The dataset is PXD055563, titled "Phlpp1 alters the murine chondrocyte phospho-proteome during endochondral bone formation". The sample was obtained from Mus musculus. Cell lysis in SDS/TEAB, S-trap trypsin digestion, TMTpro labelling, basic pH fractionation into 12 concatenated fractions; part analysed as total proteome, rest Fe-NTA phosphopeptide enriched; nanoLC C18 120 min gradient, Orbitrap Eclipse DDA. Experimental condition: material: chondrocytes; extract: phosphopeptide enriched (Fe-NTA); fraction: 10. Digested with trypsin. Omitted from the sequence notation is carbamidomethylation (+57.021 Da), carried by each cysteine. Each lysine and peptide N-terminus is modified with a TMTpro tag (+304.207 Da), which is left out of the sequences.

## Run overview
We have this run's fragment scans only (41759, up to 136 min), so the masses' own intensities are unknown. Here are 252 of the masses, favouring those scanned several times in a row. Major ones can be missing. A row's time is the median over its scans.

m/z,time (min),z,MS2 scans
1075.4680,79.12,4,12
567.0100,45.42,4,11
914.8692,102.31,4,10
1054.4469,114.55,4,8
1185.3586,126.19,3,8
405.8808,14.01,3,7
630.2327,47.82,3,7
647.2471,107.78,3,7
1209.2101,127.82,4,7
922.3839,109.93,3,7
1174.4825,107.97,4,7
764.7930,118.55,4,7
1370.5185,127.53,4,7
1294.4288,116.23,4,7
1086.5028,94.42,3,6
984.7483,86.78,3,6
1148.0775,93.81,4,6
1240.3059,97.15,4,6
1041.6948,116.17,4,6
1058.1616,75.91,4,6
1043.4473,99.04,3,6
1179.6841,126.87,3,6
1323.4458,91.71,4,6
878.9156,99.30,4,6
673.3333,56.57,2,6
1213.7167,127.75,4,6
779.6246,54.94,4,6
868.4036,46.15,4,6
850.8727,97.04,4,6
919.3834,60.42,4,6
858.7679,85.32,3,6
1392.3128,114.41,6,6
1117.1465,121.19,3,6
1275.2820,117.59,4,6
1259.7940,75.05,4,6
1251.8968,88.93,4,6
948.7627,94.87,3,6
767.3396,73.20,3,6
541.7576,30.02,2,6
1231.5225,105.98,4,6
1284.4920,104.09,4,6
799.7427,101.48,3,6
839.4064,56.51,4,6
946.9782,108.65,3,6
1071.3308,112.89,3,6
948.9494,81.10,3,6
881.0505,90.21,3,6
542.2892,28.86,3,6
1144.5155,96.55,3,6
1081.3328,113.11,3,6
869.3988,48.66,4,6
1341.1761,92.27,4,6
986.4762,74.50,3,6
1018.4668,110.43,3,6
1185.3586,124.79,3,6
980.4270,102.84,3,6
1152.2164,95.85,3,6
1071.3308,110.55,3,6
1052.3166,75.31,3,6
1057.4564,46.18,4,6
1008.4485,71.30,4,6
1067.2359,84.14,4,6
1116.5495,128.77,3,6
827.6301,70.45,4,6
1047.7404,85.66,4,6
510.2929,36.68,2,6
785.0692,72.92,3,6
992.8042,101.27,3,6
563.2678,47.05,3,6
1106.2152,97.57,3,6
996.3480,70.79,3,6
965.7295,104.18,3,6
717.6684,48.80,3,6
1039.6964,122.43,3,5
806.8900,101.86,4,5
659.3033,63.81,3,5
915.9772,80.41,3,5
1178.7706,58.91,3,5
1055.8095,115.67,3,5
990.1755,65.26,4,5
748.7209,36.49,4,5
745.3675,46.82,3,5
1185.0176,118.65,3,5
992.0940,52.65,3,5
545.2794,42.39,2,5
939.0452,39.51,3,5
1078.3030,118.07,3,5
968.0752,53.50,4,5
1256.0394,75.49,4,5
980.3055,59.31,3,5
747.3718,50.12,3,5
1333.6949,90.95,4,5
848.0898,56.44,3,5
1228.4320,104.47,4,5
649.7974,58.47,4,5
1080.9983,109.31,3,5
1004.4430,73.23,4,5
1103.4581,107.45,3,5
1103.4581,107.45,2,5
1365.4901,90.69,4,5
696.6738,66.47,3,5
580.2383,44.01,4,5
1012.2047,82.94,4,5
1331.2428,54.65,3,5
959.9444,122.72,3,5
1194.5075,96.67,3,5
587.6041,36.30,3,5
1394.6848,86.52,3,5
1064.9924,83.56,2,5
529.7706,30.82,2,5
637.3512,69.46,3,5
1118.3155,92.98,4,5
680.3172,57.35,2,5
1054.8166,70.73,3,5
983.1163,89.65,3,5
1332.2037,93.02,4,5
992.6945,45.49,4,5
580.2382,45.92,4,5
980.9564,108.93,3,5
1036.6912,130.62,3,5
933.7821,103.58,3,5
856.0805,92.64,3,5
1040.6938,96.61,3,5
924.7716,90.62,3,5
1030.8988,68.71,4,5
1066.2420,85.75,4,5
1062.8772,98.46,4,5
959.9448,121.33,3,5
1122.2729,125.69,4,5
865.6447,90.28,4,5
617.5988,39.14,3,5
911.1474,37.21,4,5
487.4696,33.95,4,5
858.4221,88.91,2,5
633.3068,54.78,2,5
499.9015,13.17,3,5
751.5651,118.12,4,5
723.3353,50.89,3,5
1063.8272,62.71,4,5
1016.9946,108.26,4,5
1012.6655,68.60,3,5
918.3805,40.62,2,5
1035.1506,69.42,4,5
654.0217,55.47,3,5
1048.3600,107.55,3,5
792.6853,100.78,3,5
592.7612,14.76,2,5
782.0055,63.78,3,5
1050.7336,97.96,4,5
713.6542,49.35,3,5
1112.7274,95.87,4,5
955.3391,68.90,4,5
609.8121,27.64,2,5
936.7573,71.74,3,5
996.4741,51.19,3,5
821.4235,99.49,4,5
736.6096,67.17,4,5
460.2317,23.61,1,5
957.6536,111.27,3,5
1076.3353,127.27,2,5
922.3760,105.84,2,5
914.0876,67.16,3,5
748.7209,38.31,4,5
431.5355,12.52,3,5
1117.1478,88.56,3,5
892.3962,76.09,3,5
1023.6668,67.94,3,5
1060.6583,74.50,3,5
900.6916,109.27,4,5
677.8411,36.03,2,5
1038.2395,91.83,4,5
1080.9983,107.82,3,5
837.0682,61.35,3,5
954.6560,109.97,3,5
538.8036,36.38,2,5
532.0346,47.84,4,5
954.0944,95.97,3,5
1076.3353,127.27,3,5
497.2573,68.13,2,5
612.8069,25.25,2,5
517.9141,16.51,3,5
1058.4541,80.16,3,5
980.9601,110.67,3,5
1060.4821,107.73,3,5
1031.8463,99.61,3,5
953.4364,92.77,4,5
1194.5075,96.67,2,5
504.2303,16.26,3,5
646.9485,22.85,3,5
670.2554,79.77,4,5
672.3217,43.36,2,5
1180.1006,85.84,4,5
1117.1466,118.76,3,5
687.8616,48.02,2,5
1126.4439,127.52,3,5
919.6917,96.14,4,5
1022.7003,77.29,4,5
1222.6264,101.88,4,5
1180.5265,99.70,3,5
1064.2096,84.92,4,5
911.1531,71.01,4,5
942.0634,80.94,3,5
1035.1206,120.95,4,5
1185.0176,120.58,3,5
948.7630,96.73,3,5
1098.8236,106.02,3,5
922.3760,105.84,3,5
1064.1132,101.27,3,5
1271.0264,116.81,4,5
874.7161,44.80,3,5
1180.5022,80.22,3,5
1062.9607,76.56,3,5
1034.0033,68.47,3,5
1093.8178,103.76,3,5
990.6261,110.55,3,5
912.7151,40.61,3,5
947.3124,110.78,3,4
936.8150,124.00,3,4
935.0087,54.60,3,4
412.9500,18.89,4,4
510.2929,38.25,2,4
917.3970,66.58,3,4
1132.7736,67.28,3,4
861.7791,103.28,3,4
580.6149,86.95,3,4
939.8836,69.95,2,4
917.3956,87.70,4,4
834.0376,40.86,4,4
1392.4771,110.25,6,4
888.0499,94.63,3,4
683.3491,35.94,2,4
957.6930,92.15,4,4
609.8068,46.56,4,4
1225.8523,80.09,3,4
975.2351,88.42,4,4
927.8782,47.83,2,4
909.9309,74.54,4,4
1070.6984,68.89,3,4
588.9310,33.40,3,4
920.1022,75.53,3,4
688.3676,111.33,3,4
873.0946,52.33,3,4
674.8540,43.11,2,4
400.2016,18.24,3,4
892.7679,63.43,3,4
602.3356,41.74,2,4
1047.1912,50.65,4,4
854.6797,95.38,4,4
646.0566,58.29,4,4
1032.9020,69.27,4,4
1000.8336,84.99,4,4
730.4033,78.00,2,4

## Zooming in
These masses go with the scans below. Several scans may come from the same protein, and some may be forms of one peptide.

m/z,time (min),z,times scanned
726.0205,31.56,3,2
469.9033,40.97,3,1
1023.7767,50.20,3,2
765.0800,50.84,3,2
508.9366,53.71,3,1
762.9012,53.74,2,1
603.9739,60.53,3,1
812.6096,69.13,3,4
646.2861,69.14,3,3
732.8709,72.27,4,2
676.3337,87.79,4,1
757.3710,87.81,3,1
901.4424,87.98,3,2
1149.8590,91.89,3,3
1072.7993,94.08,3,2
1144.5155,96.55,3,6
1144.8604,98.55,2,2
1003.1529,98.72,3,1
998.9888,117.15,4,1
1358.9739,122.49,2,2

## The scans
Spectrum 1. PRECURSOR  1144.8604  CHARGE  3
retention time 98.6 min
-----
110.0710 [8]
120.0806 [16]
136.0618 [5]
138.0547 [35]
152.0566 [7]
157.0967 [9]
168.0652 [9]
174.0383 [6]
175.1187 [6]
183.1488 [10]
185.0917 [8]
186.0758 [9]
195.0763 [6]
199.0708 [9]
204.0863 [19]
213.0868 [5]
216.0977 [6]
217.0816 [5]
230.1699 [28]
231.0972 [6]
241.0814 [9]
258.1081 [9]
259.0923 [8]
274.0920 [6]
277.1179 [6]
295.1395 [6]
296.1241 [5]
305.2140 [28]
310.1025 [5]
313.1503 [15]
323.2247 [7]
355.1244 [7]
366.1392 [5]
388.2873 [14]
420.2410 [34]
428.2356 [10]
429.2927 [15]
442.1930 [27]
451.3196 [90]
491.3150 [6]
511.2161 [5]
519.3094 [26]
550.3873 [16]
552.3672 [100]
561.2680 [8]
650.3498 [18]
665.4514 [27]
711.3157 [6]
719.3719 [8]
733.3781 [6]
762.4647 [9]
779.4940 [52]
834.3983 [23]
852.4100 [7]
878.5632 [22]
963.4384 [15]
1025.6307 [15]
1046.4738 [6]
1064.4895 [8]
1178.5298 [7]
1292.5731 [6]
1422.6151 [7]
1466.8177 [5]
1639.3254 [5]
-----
Assignments: immonium F = 120.0806, int. SP-CO = 157.0967, int. SP = 185.0917, int. ES-H2O = 199.0708, int. ET-H2O = 213.0868, int. TN = 216.0977, int. ES = 217.0816, int. ET = 231.0972, int. EE-H2O = 241.0814, int. QE = 258.1081, int. EE = 259.0923, int. EF = 277.1179, int. PSQ-H2O = 295.1395, tag ion = 305.2140, int. PSQ = 313.1503, b1 = 420.2410, int. PSQE = 442.1930, y1 = 451.3196, a2 = 491.3150, b2 = 519.3094, y2 = 552.3672, b3 = 650.3498, y3 = 665.4514, b4-H3PO4 = 719.3719, y4-NH3 = 762.4647, y4 = 779.4940, b5-H3PO4 = 834.3983, y5 = 878.5632, b6-H3PO4 = 963.4384, y6 = 1025.6307, b7-H3PO4 = 1064.4895, b8-H3PO4 = 1178.5298, b9-H3PO4 = 1292.5731, y10 = 1466.8177
Proposed peptide: DVMS[Phospho]DETNNEETESPSQEFVNITK as its M+1 isotope, 0.75; DVMSDET[Phospho]NNEETESPSQEFVNITK as its M+1 isotope, 0.25
Too few site-determining ions to place the modification firmly.
Protein: Microtubule-associated protein 1B (Map1b, P14873)

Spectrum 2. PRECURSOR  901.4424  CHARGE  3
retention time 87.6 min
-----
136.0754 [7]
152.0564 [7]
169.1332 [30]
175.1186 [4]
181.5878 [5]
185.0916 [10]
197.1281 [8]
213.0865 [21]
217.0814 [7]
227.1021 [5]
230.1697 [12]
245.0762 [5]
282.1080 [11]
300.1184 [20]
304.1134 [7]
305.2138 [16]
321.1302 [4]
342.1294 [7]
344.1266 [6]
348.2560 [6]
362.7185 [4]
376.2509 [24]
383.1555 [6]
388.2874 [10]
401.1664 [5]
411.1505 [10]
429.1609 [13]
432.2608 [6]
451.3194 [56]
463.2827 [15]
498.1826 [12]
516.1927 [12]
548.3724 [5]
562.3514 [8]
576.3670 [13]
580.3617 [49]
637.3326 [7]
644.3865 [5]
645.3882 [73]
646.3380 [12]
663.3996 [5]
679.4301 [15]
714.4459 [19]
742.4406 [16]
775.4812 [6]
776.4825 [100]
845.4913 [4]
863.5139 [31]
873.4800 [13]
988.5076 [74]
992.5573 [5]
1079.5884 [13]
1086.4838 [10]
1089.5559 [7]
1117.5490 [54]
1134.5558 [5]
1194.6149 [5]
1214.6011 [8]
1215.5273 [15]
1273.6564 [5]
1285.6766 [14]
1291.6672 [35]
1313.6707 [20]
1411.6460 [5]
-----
Assignments: int. PV-CO = 169.1332, int. SP = 185.0916, int. PV = 197.1281, int. PD = 213.0865, int. SE = 217.0814, int. EP = 227.1021, int. DE = 245.0762, int. PDS-H2O = 282.1080, int. PDS = 300.1184, int. SES = 304.1134, tag ion = 305.2138, int. DEP = 342.1294, int. PMD = 344.1266, a1 = 348.2560, b1 = 376.2509, int. SESP = 401.1664, int. PDSE = 429.1609, y5++ = 432.2608, y1 = 451.3194, b2 = 463.2827, int. PDSES = 516.1927, a3 = 548.3724, y2-H2O = 562.3514, b3 = 576.3670, y2 = 580.3617, y9-H2O++ = 637.3326, b4-H3PO4 = 645.3882, y9++ = 646.3380, y3 = 679.4301, b5-H3PO4 = 742.4406, y4 = 776.4825, y5 = 863.5139, b6-H3PO4 = 873.4800, b7-H3PO4 = 988.5076, y6 = 992.5573, y7 = 1079.5884, b7 = 1086.4838, b8-H3PO4 = 1117.5490, y8 = 1194.6149, b9-H3PO4 = 1214.6011, b8 = 1215.5273, y9-H2O = 1273.6564, y9 = 1291.6672, b10-H3PO4 = 1313.6707, b10 = 1411.6460
Proposed peptide: ASLS[Phospho]PMDEPVPDSESPVEK, 0.99
Protein: Microtubule-associated protein 1B (Map1b, P14873)

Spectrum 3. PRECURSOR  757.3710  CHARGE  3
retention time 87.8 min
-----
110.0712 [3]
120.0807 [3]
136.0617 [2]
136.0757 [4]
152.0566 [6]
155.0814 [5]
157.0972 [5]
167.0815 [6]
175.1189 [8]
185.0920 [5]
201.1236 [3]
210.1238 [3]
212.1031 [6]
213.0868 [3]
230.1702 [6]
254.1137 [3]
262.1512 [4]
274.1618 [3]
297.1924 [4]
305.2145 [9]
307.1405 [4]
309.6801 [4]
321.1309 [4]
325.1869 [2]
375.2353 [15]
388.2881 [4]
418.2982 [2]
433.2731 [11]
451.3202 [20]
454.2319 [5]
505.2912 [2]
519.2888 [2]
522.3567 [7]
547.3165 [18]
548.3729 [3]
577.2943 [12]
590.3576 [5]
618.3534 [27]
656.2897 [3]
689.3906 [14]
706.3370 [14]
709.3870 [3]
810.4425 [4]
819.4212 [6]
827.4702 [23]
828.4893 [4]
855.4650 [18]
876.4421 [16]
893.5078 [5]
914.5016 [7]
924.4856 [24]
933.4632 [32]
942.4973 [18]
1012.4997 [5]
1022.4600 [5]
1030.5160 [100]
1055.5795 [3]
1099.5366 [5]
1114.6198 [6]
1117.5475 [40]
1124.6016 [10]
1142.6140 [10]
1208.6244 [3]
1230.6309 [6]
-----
Assignments: int. PG = 155.0814, int. PS-CO = 157.0972, int. PS-H2O = 167.0815, y1 = 175.1189, int. PS = 185.0920, int. SL = 201.1236, int. PGG = 212.1031, y2 = 262.1512, tag ion = 305.2145, int. PGGL = 325.1869, y3 = 375.2353, b1 = 433.2731, int. PGGLE = 454.2319, b2 = 547.3165, y5 = 577.2943, a3 = 590.3576, b3 = 618.3534, b4 = 689.3906, y6 = 706.3370, y7 = 819.4212, b6-H3PO4 = 855.4650, y8 = 876.4421, y9 = 933.4632, b7-H3PO4 = 942.4973, y10-H2O = 1012.4997, b7-H2O = 1022.4600, y10 = 1030.5160, b8-H3PO4 = 1055.5795, y11-H2O = 1099.5366, y11 = 1117.5475, b9-H3PO4 = 1142.6140, y12 = 1230.6309
Proposed peptide: QNAAS[Phospho]PSLSPGGLESDLSR, 0.98
Protein: Rho GTPase-activating protein 27 (Arhgap27, A2AB59)

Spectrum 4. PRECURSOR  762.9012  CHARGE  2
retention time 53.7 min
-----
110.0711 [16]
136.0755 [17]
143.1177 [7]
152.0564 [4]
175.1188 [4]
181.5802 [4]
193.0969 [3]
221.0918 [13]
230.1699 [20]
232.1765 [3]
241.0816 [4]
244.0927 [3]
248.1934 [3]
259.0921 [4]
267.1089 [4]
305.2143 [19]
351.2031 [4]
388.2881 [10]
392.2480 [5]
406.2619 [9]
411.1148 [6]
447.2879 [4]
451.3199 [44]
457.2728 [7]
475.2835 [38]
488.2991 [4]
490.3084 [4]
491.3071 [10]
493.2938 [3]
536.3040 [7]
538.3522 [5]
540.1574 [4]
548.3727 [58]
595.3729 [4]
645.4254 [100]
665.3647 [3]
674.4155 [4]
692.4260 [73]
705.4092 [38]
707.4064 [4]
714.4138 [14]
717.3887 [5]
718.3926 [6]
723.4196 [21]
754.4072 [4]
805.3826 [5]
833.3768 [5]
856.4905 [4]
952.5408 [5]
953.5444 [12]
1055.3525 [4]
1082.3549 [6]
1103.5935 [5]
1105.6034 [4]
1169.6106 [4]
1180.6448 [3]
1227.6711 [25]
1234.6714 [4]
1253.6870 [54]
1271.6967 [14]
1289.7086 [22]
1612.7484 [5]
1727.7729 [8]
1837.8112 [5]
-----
Assignments: immonium Y = 136.0755, tag ion = 305.2143, b1 = 406.2619, y1 = 451.3199, b2-H3PO4 = 475.2835, y2 = 538.3522, y3 = 595.3729, y4-H2O = 674.4155, y4 = 692.4260, a4 = 805.3826, b4 = 833.3768, y6 = 952.5408
Proposed peptide: TS[Phospho]PYPGSK, 0.95
Protein: ADP-ribose pyrophosphatase, mitochondrial (Nudt9, Q8BVU5)

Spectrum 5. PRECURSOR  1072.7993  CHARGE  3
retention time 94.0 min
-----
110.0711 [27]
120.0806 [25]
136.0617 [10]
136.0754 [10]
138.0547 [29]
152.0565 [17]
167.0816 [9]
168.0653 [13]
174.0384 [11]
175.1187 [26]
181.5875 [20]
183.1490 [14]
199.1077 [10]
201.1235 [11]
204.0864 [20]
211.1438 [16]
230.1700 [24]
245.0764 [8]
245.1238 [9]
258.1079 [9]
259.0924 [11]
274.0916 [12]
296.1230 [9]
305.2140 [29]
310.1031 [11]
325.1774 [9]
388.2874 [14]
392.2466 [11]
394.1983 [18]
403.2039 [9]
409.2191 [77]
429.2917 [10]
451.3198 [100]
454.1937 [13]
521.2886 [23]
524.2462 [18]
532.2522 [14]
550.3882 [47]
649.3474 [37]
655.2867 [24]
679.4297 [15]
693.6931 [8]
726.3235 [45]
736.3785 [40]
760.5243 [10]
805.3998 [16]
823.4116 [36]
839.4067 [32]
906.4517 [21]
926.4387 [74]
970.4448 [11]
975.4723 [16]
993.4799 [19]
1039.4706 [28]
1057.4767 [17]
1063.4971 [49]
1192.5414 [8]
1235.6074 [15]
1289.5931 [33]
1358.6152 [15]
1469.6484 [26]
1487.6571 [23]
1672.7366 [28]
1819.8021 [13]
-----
Assignments: immonium H = 110.0711, immonium F = 120.0806, y1 = 175.1187, int. SI = 201.1235, y2-NH3 = 245.1238, int. EQ = 258.1079, tag ion = 305.2140, b1 = 392.2466, int. SLAM = 403.2039, y3 = 409.2191, b2 = 521.2886, y4 = 524.2462, y9++ = 532.2522, b3 = 649.3474, y5 = 655.2867, y6 = 726.3235, b4 = 736.3785, b5-H2O = 805.3998, b5 = 823.4116, y7 = 839.4067, b6-CH4SO = 906.4517, y8 = 926.4387, b6 = 970.4448, b7-CH4SO = 993.4799, b7-H2O = 1039.4706, b7 = 1057.4767, y9 = 1063.4971, y10 = 1192.5414, b9-CH4SO = 1235.6074, y11 = 1289.5931, y12-H3PO4 = 1358.6152, y13-H3PO4 = 1487.6571, y15-H3PO4 = 1672.7366, y16-H3PO4 = 1819.8021
Proposed peptide: SEQSSM[Oxidation]SIEFGQES[Phospho]PEHSLAMDFSR, 0.99
Protein: Microtubule-associated protein 1B (Map1b, P14873)

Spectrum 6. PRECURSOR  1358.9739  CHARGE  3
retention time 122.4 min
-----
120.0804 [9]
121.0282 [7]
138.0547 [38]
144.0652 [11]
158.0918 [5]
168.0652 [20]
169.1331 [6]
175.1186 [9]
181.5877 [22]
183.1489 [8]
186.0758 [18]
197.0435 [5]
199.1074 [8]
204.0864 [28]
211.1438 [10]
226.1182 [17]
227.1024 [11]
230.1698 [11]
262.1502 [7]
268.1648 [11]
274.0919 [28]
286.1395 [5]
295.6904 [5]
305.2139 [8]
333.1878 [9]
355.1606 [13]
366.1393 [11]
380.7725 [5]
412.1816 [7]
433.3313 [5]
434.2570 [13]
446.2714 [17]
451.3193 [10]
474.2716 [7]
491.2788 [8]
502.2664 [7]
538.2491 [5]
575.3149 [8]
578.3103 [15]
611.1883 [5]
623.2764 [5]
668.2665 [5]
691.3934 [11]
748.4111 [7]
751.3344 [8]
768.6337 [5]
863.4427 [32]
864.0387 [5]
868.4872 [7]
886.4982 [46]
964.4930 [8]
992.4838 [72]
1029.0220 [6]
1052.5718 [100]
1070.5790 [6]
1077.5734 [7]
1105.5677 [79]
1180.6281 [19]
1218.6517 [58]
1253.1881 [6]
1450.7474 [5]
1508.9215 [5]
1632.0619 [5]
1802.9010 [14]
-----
Assignments: y1-NH3 = 158.0918, y1 = 175.1186, int. LP-CO = 183.1489, int. PT = 199.1074, int. LP = 211.1438, int. PQ = 226.1182, int. EP = 227.1024, y2 = 262.1502, int. PLG = 268.1648, int. LGD = 286.1395, tag ion = 305.2139, y3 = 333.1878, int. EPQ = 355.1606, int. PQEG = 412.1816, b1 = 434.2570, y4 = 446.2714, b2 = 491.2788, int. PLGYA = 502.2664, y5 = 575.3149, b3 = 578.3103, b4 = 691.3934, b5 = 748.4111, b6 = 863.4427, y8-H2O = 868.4872, y8 = 886.4982, a7 = 964.4930, b7 = 992.4838, y10-H3PO4 = 1052.5718, a8 = 1077.5734, b8 = 1105.5677, y12-H3PO4 = 1180.6281, b9 = 1218.6517
Proposed peptide: EGSLGDELLPLGYAEPEPQEGAS[Phospho]AGAPS[Phospho]PTLELASR as its M+2 isotope, 0.55; EGSLGDELLPLGY[Phospho]AEPEPQEGASAGAPS[Phospho]PTLELASR as its M+2 isotope, 0.35
Too few site-determining ions to place the modification firmly.
Protein: BTB/POZ domain-containing protein KCTD12 (Kctd12, Q6WVG3)

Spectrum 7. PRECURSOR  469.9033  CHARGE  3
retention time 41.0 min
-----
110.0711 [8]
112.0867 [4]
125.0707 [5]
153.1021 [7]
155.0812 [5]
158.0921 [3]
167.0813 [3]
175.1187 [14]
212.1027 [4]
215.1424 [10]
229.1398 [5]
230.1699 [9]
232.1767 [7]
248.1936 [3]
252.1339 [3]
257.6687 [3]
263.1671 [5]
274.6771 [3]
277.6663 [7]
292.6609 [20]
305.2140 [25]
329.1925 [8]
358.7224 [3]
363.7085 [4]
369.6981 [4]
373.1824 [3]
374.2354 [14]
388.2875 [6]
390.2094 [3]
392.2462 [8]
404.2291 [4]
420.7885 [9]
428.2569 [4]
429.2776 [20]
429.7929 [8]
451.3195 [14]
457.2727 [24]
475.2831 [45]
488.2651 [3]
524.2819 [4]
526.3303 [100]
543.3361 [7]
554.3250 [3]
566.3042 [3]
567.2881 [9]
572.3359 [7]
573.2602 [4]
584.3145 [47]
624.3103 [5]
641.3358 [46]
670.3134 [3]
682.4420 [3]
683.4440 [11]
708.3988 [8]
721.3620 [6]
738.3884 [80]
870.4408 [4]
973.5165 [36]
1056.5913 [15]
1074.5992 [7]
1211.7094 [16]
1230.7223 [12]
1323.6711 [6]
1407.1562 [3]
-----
Assignments: immonium R-NH3 = 112.0867, y1-NH3 = 158.0921, y1 = 175.1187, int. PPG = 252.1339, y5++ = 292.6609, tag ion = 305.2140, y7++ = 369.6981, y3-NH3 = 373.1824, y3 = 390.2094, b1 = 392.2462, b2-H3PO4 = 475.2831, y5-H2O = 566.3042, y5-NH3 = 567.2881, b3-H3PO4 = 572.3359, b2 = 573.2602, y5 = 584.3145, y6-NH3 = 624.3103, y6 = 641.3358, b3 = 670.3134, y7-NH3 = 721.3620, y7 = 738.3884
Proposed peptide: ST[Phospho]PPGPPNTR, 0.90; S[Phospho]TPPGPPNTR, 0.10
Too few site-determining ions to place the modification firmly.
Protein: Zinc finger CCCH domain-containing protein 4 (Zc3h4, Q6ZPZ3)

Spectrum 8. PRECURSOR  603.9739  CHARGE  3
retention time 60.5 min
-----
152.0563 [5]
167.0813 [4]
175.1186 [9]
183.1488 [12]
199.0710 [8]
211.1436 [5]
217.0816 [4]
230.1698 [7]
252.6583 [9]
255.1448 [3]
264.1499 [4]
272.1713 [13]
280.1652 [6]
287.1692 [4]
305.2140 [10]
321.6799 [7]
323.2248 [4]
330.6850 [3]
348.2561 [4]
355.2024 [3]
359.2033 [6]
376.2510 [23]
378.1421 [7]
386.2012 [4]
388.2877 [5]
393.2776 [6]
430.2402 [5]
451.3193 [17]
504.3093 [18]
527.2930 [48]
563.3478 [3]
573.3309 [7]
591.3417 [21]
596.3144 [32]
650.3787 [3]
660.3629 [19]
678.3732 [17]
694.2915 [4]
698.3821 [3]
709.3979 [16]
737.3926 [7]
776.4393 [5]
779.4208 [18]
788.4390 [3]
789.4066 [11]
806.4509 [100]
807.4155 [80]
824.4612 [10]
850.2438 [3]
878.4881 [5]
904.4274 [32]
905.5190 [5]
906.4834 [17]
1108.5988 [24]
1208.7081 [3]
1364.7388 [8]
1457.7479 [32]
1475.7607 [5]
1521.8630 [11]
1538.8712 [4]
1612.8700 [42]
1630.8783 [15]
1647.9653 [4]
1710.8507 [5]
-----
Assignments: y1 = 175.1186, int. PL-CO = 183.1488, int. SE-H2O = 199.0710, int. PL = 211.1436, int. SE = 217.0816, y2-NH3 = 255.1448, y5++ = 264.1499, y2 = 272.1713, tag ion = 305.2140, a1 = 348.2561, y7-H3PO4++ = 355.2024, y3 = 359.2033, b1 = 376.2510, int. PLS[Phospho] = 378.1421, y4 = 430.2402, b2 = 504.3093, y5 = 527.2930, a3 = 563.3478, b3-H2O = 573.3309, b3 = 591.3417, y6-H3PO4 = 596.3144, a4 = 650.3787, b4-H2O = 660.3629, b4 = 678.3732, y6 = 694.2915, y7-H3PO4 = 709.3979, a5 = 779.4208, b5-H2O = 789.4066, y8-H3PO4 = 806.4509, b5 = 807.4155, a6 = 878.4881, y8 = 904.4274, y9-H3PO4 = 905.5190, b6 = 906.4834
Proposed peptide: AQSSEVPLS[Phospho]PASPR, 0.99
Protein: Serine/threonine-protein kinase WNK3 (Wnk3, Q80XP9)

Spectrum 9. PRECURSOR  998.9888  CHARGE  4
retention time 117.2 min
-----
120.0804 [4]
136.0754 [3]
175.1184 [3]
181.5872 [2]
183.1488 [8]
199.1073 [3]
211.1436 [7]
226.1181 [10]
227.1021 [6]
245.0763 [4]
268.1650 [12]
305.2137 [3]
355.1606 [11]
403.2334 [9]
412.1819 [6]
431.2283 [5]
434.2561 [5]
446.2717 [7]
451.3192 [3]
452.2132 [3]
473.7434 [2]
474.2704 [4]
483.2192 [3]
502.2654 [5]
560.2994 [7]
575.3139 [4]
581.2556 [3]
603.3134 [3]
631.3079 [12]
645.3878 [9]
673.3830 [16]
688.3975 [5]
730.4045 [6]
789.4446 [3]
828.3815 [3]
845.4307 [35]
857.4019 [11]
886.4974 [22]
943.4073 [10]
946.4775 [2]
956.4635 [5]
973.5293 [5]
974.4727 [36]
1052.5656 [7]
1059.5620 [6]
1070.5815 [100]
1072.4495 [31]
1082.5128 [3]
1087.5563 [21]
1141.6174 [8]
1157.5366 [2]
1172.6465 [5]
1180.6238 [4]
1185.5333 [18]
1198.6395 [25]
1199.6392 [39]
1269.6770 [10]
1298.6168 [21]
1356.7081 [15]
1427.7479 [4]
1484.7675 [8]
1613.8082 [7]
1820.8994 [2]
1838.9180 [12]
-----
Assignments: immonium Y = 136.0754, y1 = 175.1184, int. LP-CO = 183.1488, int. PT = 199.1073, int. LP = 211.1436, int. PQ = 226.1181, int. EP = 227.1021, int. DE = 245.0763, int. PLG = 268.1650, tag ion = 305.2137, int. EPQ = 355.1606, int. PQEG = 412.1819, int. PLGY = 431.2283, b1 = 434.2561, y4 = 446.2717, int. PEPQ = 452.2132, int. PQEGA = 483.2192, int. PLGYA = 502.2654, b3-H3PO4 = 560.2994, y5 = 575.3139, int. PEPQE = 581.2556, int. PLGYAE = 631.3079, b4-H3PO4 = 673.3830, y6 = 688.3975, b5-H3PO4 = 730.4045, y7 = 789.4446, b5 = 828.3815, b6-H3PO4 = 845.4307, y8 = 886.4974, b6 = 943.4073, y9 = 973.5293, b7-H3PO4 = 974.4727, y10-H2O = 1052.5656, y10 = 1070.5815, b7 = 1072.4495, b8-H3PO4 = 1087.5563, y11 = 1141.6174, a8 = 1157.5366, y12-H2O = 1180.6238, b8 = 1185.5333, y12 = 1198.6395, y13 = 1269.6770, b9 = 1298.6168, y14 = 1356.7081, y15 = 1427.7479, y16 = 1484.7675, y17 = 1613.8082, y19-H2O = 1820.8994, y19 = 1838.9180
Proposed peptide: EGS[Phospho]LGDELLPLGYAEPEPQEGASAGAPSPTLELASR, 0.99
Protein: BTB/POZ domain-containing protein KCTD12 (Kctd12, Q6WVG3)

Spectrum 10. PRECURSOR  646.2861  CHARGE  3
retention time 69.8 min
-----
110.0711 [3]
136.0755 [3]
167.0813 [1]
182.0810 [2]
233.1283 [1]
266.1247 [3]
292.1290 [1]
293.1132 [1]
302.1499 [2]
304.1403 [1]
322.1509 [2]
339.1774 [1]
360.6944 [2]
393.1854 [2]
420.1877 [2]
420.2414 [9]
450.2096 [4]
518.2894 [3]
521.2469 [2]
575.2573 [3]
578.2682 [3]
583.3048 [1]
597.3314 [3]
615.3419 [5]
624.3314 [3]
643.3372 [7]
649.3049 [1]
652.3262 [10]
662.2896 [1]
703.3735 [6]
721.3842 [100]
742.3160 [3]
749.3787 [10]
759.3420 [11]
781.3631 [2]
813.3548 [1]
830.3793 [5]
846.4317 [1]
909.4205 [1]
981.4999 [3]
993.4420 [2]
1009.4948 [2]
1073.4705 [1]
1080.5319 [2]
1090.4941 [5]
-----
Assignments: immonium H = 110.0711, immonium Y = 136.0755, y1 = 182.0810, y2-H2O = 292.1290, y2-NH3 = 293.1132, int. PSH-H2O = 304.1403, int. PSH = 322.1509, int. APSH = 393.1854, y3-H2O = 420.1877, b1 = 420.2414, int. PSHQ = 450.2096, y4 = 575.2573, int. PSHQQ = 578.2682, b2 = 583.3048, b3-H3PO4 = 652.3262, y5 = 662.2896, y6-NH3 = 742.3160, b4-H3PO4 = 749.3787, y6 = 759.3420, y7-NH3 = 813.3548, y7 = 830.3793, b5-H3PO4 = 846.4317, y8 = 993.4420, b6-H3PO4 = 1009.4948, y9-NH3 = 1073.4705, b7-H3PO4 = 1080.5319, y9 = 1090.4941
Proposed peptide: DYS[Phospho]PPYAPSHQQY, 0.99
Protein: Zinc finger CCCH domain-containing protein 4 (Zc3h4, Q6ZPZ3)

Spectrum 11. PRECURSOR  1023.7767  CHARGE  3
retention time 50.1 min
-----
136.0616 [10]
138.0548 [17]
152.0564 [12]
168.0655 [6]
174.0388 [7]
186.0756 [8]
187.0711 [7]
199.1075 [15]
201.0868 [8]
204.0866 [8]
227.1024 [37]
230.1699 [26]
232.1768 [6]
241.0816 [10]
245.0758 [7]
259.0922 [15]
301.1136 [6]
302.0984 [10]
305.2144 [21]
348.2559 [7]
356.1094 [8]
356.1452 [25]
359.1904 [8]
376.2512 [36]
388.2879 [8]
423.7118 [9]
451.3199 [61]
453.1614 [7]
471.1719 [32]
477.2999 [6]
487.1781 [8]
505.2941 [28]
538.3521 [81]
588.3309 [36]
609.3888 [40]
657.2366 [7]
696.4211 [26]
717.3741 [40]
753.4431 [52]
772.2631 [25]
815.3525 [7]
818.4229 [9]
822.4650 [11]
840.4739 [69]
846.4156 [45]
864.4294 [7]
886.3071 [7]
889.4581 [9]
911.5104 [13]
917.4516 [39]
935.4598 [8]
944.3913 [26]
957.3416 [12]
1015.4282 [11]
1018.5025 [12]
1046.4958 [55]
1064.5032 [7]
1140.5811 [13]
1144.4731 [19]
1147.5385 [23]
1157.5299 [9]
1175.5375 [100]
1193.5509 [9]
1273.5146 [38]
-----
Assignments: int. GE = 187.0711, int. EP-CO = 199.1075, int. EA = 201.0868, int. EP = 227.1024, int. EE-H2O = 241.0816, int. ED = 245.0758, int. EE = 259.0922, int. DNA = 301.1136, int. EDG = 302.0984, tag ion = 305.2144, a1 = 348.2559, int. EEP = 356.1452, b1 = 376.2512, y1 = 451.3199, int. PEED = 471.1719, a2 = 477.2999, b2 = 505.2941, y2 = 538.3521, b3-H3PO4 = 588.3309, y3 = 609.3888, int. PEEDGE = 657.2366, y4 = 696.4211, b4-H3PO4 = 717.3741, y5 = 753.4431, b4 = 815.3525, y6-H2O = 822.4650, y6 = 840.4739, b5-H3PO4 = 846.4156, y7 = 911.5104, b6-H3PO4 = 917.4516, b5 = 944.3913, b6 = 1015.4282, b7-H3PO4 = 1046.4958, y9 = 1140.5811, b7 = 1144.4731, b8-H3PO4 = 1175.5375, b8 = 1273.5146
Proposed peptide: AET[Phospho]EEAEEPEEDGEDNASGSASK, 0.99
Protein: Microtubule-associated protein 1B (Map1b, P14873)

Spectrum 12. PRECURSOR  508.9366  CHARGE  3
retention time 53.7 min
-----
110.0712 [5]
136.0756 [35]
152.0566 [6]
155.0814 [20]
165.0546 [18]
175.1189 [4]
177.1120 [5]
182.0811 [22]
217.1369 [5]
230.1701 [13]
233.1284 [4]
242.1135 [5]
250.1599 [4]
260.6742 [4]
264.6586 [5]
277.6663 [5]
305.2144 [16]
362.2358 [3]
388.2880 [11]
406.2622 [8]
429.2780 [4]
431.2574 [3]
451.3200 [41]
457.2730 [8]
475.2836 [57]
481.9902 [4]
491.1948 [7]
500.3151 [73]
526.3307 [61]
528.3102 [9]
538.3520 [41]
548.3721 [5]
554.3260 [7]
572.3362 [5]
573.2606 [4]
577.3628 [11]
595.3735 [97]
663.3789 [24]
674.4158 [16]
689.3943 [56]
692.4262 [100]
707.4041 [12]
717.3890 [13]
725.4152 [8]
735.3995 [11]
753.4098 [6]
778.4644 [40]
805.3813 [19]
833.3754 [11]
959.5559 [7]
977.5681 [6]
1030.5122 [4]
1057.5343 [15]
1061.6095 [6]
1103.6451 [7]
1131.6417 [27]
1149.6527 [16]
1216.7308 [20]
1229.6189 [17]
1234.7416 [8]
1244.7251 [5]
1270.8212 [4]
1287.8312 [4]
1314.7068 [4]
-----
Same neutral mass as scan 4, in a different charge state and at about the same time. Shared peaks include scan 4's b1, b4, y1, y2, y3 and y4.
Assignments: immonium Y = 136.0756, int. PG = 155.0814, int. PGS = 242.1135, y2-H2O++ = 260.6742, tag ion = 305.2144, b1 = 406.2622, y1 = 451.3200, b2-H3PO4 = 475.2836, y2 = 538.3520, b3-H3PO4 = 572.3362, b2 = 573.2606, y3-H2O = 577.3628, y3 = 595.3735, y4-H2O = 674.4158, y4 = 692.4262, b4-H3PO4 = 735.3995, a4 = 805.3813, b4 = 833.3754
Proposed peptide: TS[Phospho]PYPGSK, 0.99
Protein: ADP-ribose pyrophosphatase, mitochondrial (Nudt9, Q8BVU5)

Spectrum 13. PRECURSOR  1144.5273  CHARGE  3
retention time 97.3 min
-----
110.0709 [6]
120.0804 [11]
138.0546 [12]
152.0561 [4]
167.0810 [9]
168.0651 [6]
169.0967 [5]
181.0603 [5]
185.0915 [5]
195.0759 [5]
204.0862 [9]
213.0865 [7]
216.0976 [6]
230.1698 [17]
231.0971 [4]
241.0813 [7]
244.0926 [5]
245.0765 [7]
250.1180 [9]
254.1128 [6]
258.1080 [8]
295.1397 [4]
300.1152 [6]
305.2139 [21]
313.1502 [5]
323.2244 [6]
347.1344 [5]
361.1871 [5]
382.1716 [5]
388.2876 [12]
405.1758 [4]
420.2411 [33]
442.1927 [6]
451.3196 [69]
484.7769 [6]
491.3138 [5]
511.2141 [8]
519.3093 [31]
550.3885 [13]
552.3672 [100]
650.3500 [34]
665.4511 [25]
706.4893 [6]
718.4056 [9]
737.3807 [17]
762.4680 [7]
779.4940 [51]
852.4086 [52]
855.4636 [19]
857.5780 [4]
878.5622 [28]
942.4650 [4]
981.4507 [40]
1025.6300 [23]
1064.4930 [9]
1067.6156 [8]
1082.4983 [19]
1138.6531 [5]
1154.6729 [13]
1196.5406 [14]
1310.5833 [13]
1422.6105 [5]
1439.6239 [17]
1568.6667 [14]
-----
Assignments: immonium F = 120.0804, int. PS-H2O = 167.0810, int. PS = 185.0915, int. ET-H2O = 213.0865, int. TN = 216.0976, int. ET = 231.0971, int. NE = 244.0926, int. DE = 245.0765, int. QE = 258.1080, int. PSQ-H2O = 295.1397, tag ion = 305.2139, int. PSQ = 313.1502, int. FVN = 361.1871, int. QEF = 405.1758, b1 = 420.2411, int. PSQE = 442.1927, y1 = 451.3196, a2 = 491.3138, b2 = 519.3093, y2 = 552.3672, b3 = 650.3500, y3 = 665.4511, b4 = 737.3807, y4-NH3 = 762.4680, y4 = 779.4940, b5 = 852.4086, y5 = 878.5622, b6 = 981.4507, y6 = 1025.6300, b7-H2O = 1064.4930, b7 = 1082.4983, y7 = 1154.6729, b8 = 1196.5406, b9 = 1310.5833, b10-NH3 = 1422.6105, b10 = 1439.6239, b11 = 1568.6667
Proposed peptide: DVMSDETNNEETES[Phospho]PSQEFVNITK, 0.80; DVMSDETNNEETESPS[Phospho]QEFVNITK, 0.15
Too few site-determining ions to place the modification firmly.
Protein: Microtubule-associated protein 1B (Map1b, P14873)

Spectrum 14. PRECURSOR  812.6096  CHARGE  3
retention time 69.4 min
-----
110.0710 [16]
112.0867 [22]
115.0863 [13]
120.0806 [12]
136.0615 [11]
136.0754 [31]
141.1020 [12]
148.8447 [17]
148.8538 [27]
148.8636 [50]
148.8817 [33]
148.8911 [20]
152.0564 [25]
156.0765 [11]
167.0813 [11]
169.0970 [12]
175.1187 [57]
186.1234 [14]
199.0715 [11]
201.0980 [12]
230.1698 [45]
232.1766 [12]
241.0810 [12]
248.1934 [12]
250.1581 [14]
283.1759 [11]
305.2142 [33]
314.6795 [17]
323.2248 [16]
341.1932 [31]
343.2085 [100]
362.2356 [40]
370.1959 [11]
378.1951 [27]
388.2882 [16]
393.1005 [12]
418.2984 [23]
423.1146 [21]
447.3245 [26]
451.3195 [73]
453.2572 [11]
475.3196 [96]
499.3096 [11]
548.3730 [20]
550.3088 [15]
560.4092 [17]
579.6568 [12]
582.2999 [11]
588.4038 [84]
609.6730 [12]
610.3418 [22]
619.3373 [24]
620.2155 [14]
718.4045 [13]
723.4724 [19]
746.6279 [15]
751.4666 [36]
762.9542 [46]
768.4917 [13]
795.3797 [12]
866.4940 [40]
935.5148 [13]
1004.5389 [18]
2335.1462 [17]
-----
Assignments: -
Proposed peptide: unassigned

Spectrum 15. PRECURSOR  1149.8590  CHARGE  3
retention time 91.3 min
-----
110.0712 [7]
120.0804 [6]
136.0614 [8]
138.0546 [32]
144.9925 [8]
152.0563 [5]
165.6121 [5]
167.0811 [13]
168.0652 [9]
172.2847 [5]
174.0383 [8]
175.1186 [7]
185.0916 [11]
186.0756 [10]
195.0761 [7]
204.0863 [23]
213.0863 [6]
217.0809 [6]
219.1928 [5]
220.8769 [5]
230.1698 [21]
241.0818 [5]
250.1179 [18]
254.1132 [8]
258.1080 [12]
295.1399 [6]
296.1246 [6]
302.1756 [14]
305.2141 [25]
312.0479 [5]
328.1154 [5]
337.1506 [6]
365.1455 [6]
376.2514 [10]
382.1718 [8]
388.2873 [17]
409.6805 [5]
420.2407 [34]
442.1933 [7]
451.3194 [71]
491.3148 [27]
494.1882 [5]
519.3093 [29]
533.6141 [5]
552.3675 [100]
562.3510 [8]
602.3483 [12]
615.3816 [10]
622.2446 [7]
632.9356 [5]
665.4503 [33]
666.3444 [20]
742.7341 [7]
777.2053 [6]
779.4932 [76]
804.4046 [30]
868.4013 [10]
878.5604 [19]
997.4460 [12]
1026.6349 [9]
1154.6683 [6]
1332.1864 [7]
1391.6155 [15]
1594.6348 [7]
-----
Assignments: immonium F = 120.0804, int. PS-H2O = 167.0811, int. PS = 185.0916, int. QE = 258.1080, tag ion = 305.2141, b1 = 420.2407, int. PSQE = 442.1933, y1 = 451.3194, a2 = 491.3148, b2 = 519.3093, y2 = 552.3675, b3-CH4SO = 602.3483, y3 = 665.4503, b3 = 666.3444, y4 = 779.4932, b5-CH4SO = 804.4046, b5 = 868.4013, y5 = 878.5604, b6 = 997.4460, y7 = 1154.6683, y21++ = 1391.6155
Proposed peptide: DVM[Oxidation]SDETNNEETES[Phospho]PSQEFVNITK, 0.50; DVM[Oxidation]SDET[Phospho]NNEETESPSQEFVNITK, 0.20; DVM[Oxidation]SDETNNEETESPS[Phospho]QEFVNITK, 0.10; DVM[Oxidation]SDETNNEET[Phospho]ESPSQEFVNITK, 0.05
Too few site-determining ions to place the modification firmly.
Protein: Microtubule-associated protein 1B (Map1b, P14873)

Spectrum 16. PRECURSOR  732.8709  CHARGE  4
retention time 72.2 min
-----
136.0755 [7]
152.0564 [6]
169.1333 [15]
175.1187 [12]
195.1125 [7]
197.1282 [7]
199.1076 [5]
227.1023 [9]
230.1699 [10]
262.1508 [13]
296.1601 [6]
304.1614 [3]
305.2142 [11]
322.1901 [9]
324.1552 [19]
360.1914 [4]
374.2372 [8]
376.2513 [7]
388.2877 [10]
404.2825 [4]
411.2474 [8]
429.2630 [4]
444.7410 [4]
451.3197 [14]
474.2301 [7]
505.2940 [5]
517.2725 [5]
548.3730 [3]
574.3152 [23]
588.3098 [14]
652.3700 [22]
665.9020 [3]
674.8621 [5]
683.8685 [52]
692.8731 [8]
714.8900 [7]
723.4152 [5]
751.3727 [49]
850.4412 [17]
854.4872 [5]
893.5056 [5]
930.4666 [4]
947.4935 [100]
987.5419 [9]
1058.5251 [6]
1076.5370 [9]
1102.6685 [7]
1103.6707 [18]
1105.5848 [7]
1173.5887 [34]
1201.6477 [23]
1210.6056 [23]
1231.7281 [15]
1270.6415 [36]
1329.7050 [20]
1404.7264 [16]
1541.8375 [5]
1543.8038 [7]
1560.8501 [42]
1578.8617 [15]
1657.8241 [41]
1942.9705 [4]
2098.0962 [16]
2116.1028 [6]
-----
Assignments: immonium Y = 136.0755, int. PV-CO = 169.1333, y1 = 175.1187, int. PP = 195.1125, int. PV = 197.1282, int. PE-CO = 199.1076, int. PE = 227.1023, y2 = 304.1614, tag ion = 305.2142, int. PPE = 324.1552, int. PVY = 360.1914, b1 = 376.2513, b2 = 505.2940, y4 = 517.2725, b3-H3PO4 = 574.3152, y5 = 588.3098, b7-H3PO4++ = 665.9020, b7++ = 714.8900, b8-H3PO4++ = 723.4152, y6 = 751.3727, y7 = 850.4412, y8-NH3 = 930.4666, y8 = 947.4935, int. PKQVDD = 987.5419, y9-H2O = 1058.5251, y9 = 1076.5370, b5-H3PO4 = 1103.6707, y10 = 1173.5887, b5 = 1201.6477, b6-H3PO4 = 1231.7281, y11 = 1270.6415, b6 = 1329.7050, b8 = 1543.8038, b9-H3PO4 = 1560.8501
Proposed peptide: AES[Phospho]PKQVDDPPEPVYANVER, 0.99
Protein: Rho GTPase-activating protein 27 (Arhgap27, A2AB59)

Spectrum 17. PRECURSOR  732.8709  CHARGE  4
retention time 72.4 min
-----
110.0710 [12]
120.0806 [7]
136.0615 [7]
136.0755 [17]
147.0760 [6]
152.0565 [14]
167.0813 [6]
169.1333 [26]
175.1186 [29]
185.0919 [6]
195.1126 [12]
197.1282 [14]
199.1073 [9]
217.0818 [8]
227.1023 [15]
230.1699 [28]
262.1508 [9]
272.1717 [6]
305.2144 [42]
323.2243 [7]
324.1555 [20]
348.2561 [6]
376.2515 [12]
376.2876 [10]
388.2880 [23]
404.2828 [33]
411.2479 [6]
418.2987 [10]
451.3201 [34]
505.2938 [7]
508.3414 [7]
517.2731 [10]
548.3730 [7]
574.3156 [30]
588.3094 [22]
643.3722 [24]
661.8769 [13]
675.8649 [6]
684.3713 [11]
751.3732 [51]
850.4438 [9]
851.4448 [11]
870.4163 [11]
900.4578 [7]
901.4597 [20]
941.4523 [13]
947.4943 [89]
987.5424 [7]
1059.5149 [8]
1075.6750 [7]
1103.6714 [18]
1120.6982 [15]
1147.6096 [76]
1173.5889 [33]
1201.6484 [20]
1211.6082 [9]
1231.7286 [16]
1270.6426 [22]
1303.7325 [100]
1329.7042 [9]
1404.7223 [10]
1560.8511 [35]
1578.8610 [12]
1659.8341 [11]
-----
The same precursor as scan 16 and at about the same time. The peaks in common include scan 16's y1, y4, y5, y6, y7, y8, y10 and y11.
Assignments: immonium Y = 136.0755, y1 = 175.1186, tag ion = 305.2144, int. PPE = 324.1555, a1 = 348.2561, b1 = 376.2515, b2 = 505.2938, y4 = 517.2731, b3-H3PO4 = 574.3156, y5 = 588.3094, y6 = 751.3732, y7 = 850.4438, y8 = 947.4943, int. PKQVDD = 987.5424, y9-NH3 = 1059.5149, b5-H3PO4 = 1103.6714, y10 = 1173.5889, b5 = 1201.6484, b6-H3PO4 = 1231.7286, y11 = 1270.6426, b6 = 1329.7042, b9-H3PO4 = 1560.8511
Proposed peptide: AES[Phospho]PKQVDDPPEPVYANVER, 0.99
Protein: Rho GTPase-activating protein 27 (Arhgap27, A2AB59)

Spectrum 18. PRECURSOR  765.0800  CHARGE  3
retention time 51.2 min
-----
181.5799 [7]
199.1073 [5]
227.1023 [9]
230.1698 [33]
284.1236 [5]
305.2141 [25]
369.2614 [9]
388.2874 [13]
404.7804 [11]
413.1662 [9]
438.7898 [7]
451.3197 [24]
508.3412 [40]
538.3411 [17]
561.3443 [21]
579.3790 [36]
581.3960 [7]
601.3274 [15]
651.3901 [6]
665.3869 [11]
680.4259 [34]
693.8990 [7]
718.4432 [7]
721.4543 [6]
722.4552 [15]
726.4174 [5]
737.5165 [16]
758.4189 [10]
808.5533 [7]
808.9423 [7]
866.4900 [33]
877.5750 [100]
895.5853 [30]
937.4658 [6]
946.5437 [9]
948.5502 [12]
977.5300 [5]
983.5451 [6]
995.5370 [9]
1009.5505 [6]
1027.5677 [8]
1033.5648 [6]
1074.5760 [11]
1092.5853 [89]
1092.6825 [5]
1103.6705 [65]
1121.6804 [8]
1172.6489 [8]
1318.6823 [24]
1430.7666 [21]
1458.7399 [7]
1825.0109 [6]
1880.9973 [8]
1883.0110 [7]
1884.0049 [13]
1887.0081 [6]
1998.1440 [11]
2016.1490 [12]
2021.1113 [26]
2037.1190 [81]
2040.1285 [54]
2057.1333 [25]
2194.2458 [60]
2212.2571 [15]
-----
Assignments: int. PE-CO = 199.1073, int. PE = 227.1023, int. PEG = 284.1236, tag ion = 305.2141, b1++ = 369.2614, b2++ = 404.7804, int. EPEG = 413.1662, y1 = 451.3197, y2 = 508.3412, y3 = 579.3790, b5++ = 601.3274, b7-H3PO4++ = 665.3869, y4 = 680.4259, b8-H3PO4++ = 693.8990, b1 = 737.5165, b9-H3PO4++ = 758.4189, b2 = 808.5533, b10-H3PO4++ = 808.9423, y6 = 866.4900, b3-H3PO4 = 877.5750, y7-H2O = 977.5300, y7 = 995.5370, y8-H2O = 1074.5760, y8 = 1092.5853, b5-H3PO4 = 1103.6705, y10 = 1318.6823, y12-H3PO4 = 1458.7399
Proposed peptide: KAS[Phospho]PEPEGETAGK, 0.99
Protein: Interferon regulatory factor 2-binding protein 1 (Irf2bp1, Q8R3Y8)

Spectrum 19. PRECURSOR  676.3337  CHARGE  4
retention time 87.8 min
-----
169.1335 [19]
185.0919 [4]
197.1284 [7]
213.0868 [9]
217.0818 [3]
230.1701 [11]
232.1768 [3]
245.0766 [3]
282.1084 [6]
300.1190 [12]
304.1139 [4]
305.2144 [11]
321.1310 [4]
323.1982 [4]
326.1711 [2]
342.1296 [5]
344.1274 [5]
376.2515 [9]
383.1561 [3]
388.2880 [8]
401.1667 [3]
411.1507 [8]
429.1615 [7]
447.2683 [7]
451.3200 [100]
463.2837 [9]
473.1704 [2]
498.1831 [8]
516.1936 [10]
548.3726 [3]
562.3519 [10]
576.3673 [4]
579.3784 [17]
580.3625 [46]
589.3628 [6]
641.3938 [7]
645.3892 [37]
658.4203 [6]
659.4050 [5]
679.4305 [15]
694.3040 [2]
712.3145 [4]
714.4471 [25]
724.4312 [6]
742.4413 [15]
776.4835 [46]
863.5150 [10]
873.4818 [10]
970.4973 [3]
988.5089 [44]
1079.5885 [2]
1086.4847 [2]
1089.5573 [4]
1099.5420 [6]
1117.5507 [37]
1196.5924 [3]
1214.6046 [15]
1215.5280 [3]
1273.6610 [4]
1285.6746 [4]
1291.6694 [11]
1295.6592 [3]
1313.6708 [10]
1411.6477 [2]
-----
Same neutral mass as scan 2, in a different charge state and at about the same time. Shared peaks include that scan's b10, y1, y2, y3, y4, y5, y7 and y9.
Assignments: int. PV-CO = 169.1335, int. SP = 185.0919, int. PV = 197.1284, int. PD = 213.0868, int. SE = 217.0818, int. DE = 245.0766, int. PDS-H2O = 282.1084, int. PDS = 300.1190, int. SES = 304.1139, tag ion = 305.2144, int. EPV = 326.1711, int. DEP = 342.1296, int. PMD = 344.1274, b1 = 376.2515, int. SESP = 401.1667, int. PDSE = 429.1615, y1 = 451.3200, b2 = 463.2837, int. PMDE = 473.1704, int. PDSES = 516.1936, a3 = 548.3726, y2-H2O = 562.3519, b3 = 576.3673, y2 = 580.3625, b4-H3PO4 = 645.3892, y3 = 679.4305, b5-H3PO4 = 742.4413, y4 = 776.4835, y5 = 863.5150, b6-H3PO4 = 873.4818, b7-H3PO4 = 988.5089, y7 = 1079.5885, b7 = 1086.4847, b8-H3PO4 = 1117.5507, b9-H3PO4 = 1214.6046, b8 = 1215.5280, y9-H2O = 1273.6610, y9 = 1291.6694, b10-H3PO4 = 1313.6708, b10 = 1411.6477
Proposed peptide: ASLS[Phospho]PMDEPVPDSESPVEK, 0.99
Protein: Microtubule-associated protein 1B (Map1b, P14873)

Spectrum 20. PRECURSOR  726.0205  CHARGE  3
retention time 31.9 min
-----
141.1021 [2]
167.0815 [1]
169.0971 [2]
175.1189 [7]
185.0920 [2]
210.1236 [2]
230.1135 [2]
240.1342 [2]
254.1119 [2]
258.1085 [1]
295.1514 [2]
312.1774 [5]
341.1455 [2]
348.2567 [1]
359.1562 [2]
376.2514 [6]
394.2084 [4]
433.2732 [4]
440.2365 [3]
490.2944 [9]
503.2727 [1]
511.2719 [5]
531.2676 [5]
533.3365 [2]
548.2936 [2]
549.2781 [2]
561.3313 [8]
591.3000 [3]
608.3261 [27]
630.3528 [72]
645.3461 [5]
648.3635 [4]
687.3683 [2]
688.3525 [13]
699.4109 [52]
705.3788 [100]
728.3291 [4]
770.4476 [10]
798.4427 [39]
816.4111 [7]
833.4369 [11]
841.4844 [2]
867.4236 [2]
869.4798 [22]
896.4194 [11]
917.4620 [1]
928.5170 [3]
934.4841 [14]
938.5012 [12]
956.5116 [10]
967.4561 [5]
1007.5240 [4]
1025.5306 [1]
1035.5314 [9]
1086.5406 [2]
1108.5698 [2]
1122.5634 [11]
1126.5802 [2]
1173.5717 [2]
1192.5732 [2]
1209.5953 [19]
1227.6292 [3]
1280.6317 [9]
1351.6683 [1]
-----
Assignments: int. PA-CO = 141.1021, int. PA = 169.0971, y1 = 175.1189, int. TQ = 230.1135, int. PAA = 240.1342, y2-NH3 = 295.1514, y2 = 312.1774, a1 = 348.2567, b1 = 376.2514, int. QPPA = 394.2084, b2 = 433.2732, y3 = 440.2365, b3 = 490.2944, y4 = 511.2719, int. PPAQH = 531.2676, a4 = 533.3365, b4 = 561.3313, y5-NH3 = 591.3000, y5 = 608.3261, b5-H3PO4 = 630.3528, y6-NH3 = 688.3525, y6 = 705.3788, b5 = 728.3291, b7-H3PO4 = 798.4427, y7-NH3 = 816.4111, y7 = 833.4369, b8-H3PO4 = 869.4798, b7 = 896.4194, y8-NH3 = 917.4620, y8 = 934.4841, b9-H3PO4 = 956.5116, b8 = 967.4561, y9 = 1035.5314, y10 = 1122.5634, y11-NH3 = 1192.5732, y11 = 1209.5953, y12 = 1280.6317, y13 = 1351.6683
Proposed peptide: AGGAS[Phospho]PAASSTTQPPAQHR, 0.99
Protein: Interferon regulatory factor 2-binding protein 1 (Irf2bp1, Q8R3Y8)

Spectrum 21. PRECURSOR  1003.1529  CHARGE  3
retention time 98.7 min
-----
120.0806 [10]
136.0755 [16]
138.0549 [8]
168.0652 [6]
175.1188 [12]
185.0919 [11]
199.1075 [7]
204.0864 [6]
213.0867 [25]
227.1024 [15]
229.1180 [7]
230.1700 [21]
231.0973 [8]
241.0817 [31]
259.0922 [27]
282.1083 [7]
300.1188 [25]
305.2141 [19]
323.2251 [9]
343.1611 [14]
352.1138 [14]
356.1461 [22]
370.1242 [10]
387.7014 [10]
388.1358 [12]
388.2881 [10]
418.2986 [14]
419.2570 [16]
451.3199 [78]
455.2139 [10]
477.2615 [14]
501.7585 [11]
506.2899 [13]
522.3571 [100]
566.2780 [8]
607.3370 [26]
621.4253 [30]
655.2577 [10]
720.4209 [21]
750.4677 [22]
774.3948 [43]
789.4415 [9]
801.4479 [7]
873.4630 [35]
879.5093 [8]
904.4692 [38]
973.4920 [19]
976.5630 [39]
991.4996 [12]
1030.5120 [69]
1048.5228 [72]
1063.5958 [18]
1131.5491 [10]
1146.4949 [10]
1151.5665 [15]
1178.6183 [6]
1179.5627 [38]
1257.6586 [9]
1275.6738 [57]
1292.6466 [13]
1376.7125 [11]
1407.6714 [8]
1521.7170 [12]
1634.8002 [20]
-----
Assignments: int. SP = 185.0919, int. PE-CO = 199.1075, int. PD = 213.0867, int. PE = 227.1024, int. ID = 229.1180, int. EE-CO = 231.0973, int. EE-H2O = 241.0817, int. EE = 259.0922, int. PDS-H2O = 282.1083, int. PDS = 300.1188, tag ion = 305.2141, int. IDN = 343.1611, int. PEE = 356.1461, b1 = 419.2570, y1 = 451.3199, int. PEEV = 455.2139, b2 = 506.2899, y2 = 522.3571, b3 = 607.3370, y3 = 621.4253, int. PDSPEE = 655.2577, b4 = 720.4209, y4 = 750.4677, b5-H3PO4 = 789.4415, y5 = 879.5093, b6-H3PO4 = 904.4692, y6 = 976.5630, b7-H3PO4 = 991.4996, b8-H3PO4 = 1048.5228, y7 = 1063.5958, b8 = 1146.4949, y8 = 1178.6183, b9-H3PO4 = 1179.5627, y9-H2O = 1257.6586, y9 = 1275.6738, b10-H3PO4 = 1292.6466, b11-H3PO4 = 1407.6714, b12-H3PO4 = 1521.7170, b13-H3PO4 = 1634.8002
Proposed peptide: NSTLS[Phospho]DSGMIDNLPDSPEEVAK, 0.95
Protein: SH3 domain-binding protein 4 (Sh3bp4, Q921I6)

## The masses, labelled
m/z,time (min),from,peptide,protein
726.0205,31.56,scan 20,AGGAS[Phospho]PAASSTTQPPAQHR,Irf2bp1
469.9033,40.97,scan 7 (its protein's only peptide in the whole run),ST[Phospho]PPGPPNTR (site uncertain),Zc3h4 (rests on one peptide)
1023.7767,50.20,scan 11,AET[Phospho]EEAEEPEEDGEDNASGSASK,Map1b
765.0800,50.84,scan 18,KAS[Phospho]PEPEGETAGK,Irf2bp1
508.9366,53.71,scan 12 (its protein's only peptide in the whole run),TS[Phospho]PYPGSK,Nudt9 (rests on one peptide)
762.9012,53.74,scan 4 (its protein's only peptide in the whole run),TS[Phospho]PYPGSK,Nudt9 (rests on one peptide)
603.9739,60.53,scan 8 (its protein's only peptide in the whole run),AQSSEVPLS[Phospho]PASPR,Wnk3 (rests on one peptide)
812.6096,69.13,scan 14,no label,-
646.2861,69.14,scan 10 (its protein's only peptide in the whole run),DYS[Phospho]PPYAPSHQQY,Zc3h4 (rests on one peptide)
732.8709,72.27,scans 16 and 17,AES[Phospho]PKQVDDPPEPVYANVER,Arhgap27
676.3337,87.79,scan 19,ASLS[Phospho]PMDEPVPDSESPVEK,Map1b
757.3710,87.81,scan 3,QNAAS[Phospho]PSLSPGGLESDLSR,Arhgap27
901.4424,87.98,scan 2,ASLS[Phospho]PMDEPVPDSESPVEK,Map1b
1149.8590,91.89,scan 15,DVM[Oxidation]SDETNNEETES[Phospho]PSQEFVNITK (site uncertain),Map1b
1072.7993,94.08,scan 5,SEQSSM[Oxidation]SIEFGQES[Phospho]PEHSLAMDFSR,Map1b
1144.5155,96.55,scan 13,DVMSDETNNEETES[Phospho]PSQEFVNITK (site uncertain),Map1b
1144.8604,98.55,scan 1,DVMS[Phospho]DETNNEETESPSQEFVNITK as its M+1 isotope (site uncertain),Map1b
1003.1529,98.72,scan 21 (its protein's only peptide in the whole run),NSTLS[Phospho]DSGMIDNLPDSPEEVAK,Sh3bp4 (rests on one peptide)
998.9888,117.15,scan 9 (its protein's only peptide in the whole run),EGS[Phospho]LGDELLPLGYAEPEPQEGASAGAPSPTLELASR,Kctd12 (rests on one peptide)
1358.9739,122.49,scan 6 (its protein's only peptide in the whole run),EGSLGDELLPLGYAEPEPQEGAS[Phospho]AGAPS[Phospho]PTLELASR as its M+2 isotope (site uncertain),Kctd12 (rests on one peptide)

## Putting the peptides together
- Scans 1, 2, 5, 11, 13, 15 and 19: 4 peptides of Microtubule-associated protein 1B (Map1b, P14873). These scans cover residues 943-965, 1138-1161, 1370-1388 and 1636-1660 of its 2464 residues.
- Scans 3, 16 and 17: 2 peptides of Rho GTPase-activating protein 27 (Arhgap27, A2AB59). These scans cover residues 213-232 and 628-646 of its 869 residues.
- Scans 7 and 10: 2 peptides of Zinc finger CCCH domain-containing protein 4 (Zc3h4, Q6ZPZ3). These scans cover residues 157-169 and 1021-1030 of its 1304 residues.
- Scans 18 and 20: 2 peptides of Interferon regulatory factor 2-binding protein 1 (Irf2bp1, Q8R3Y8). These scans cover residues 382-394 and 449-467 of its 584 residues.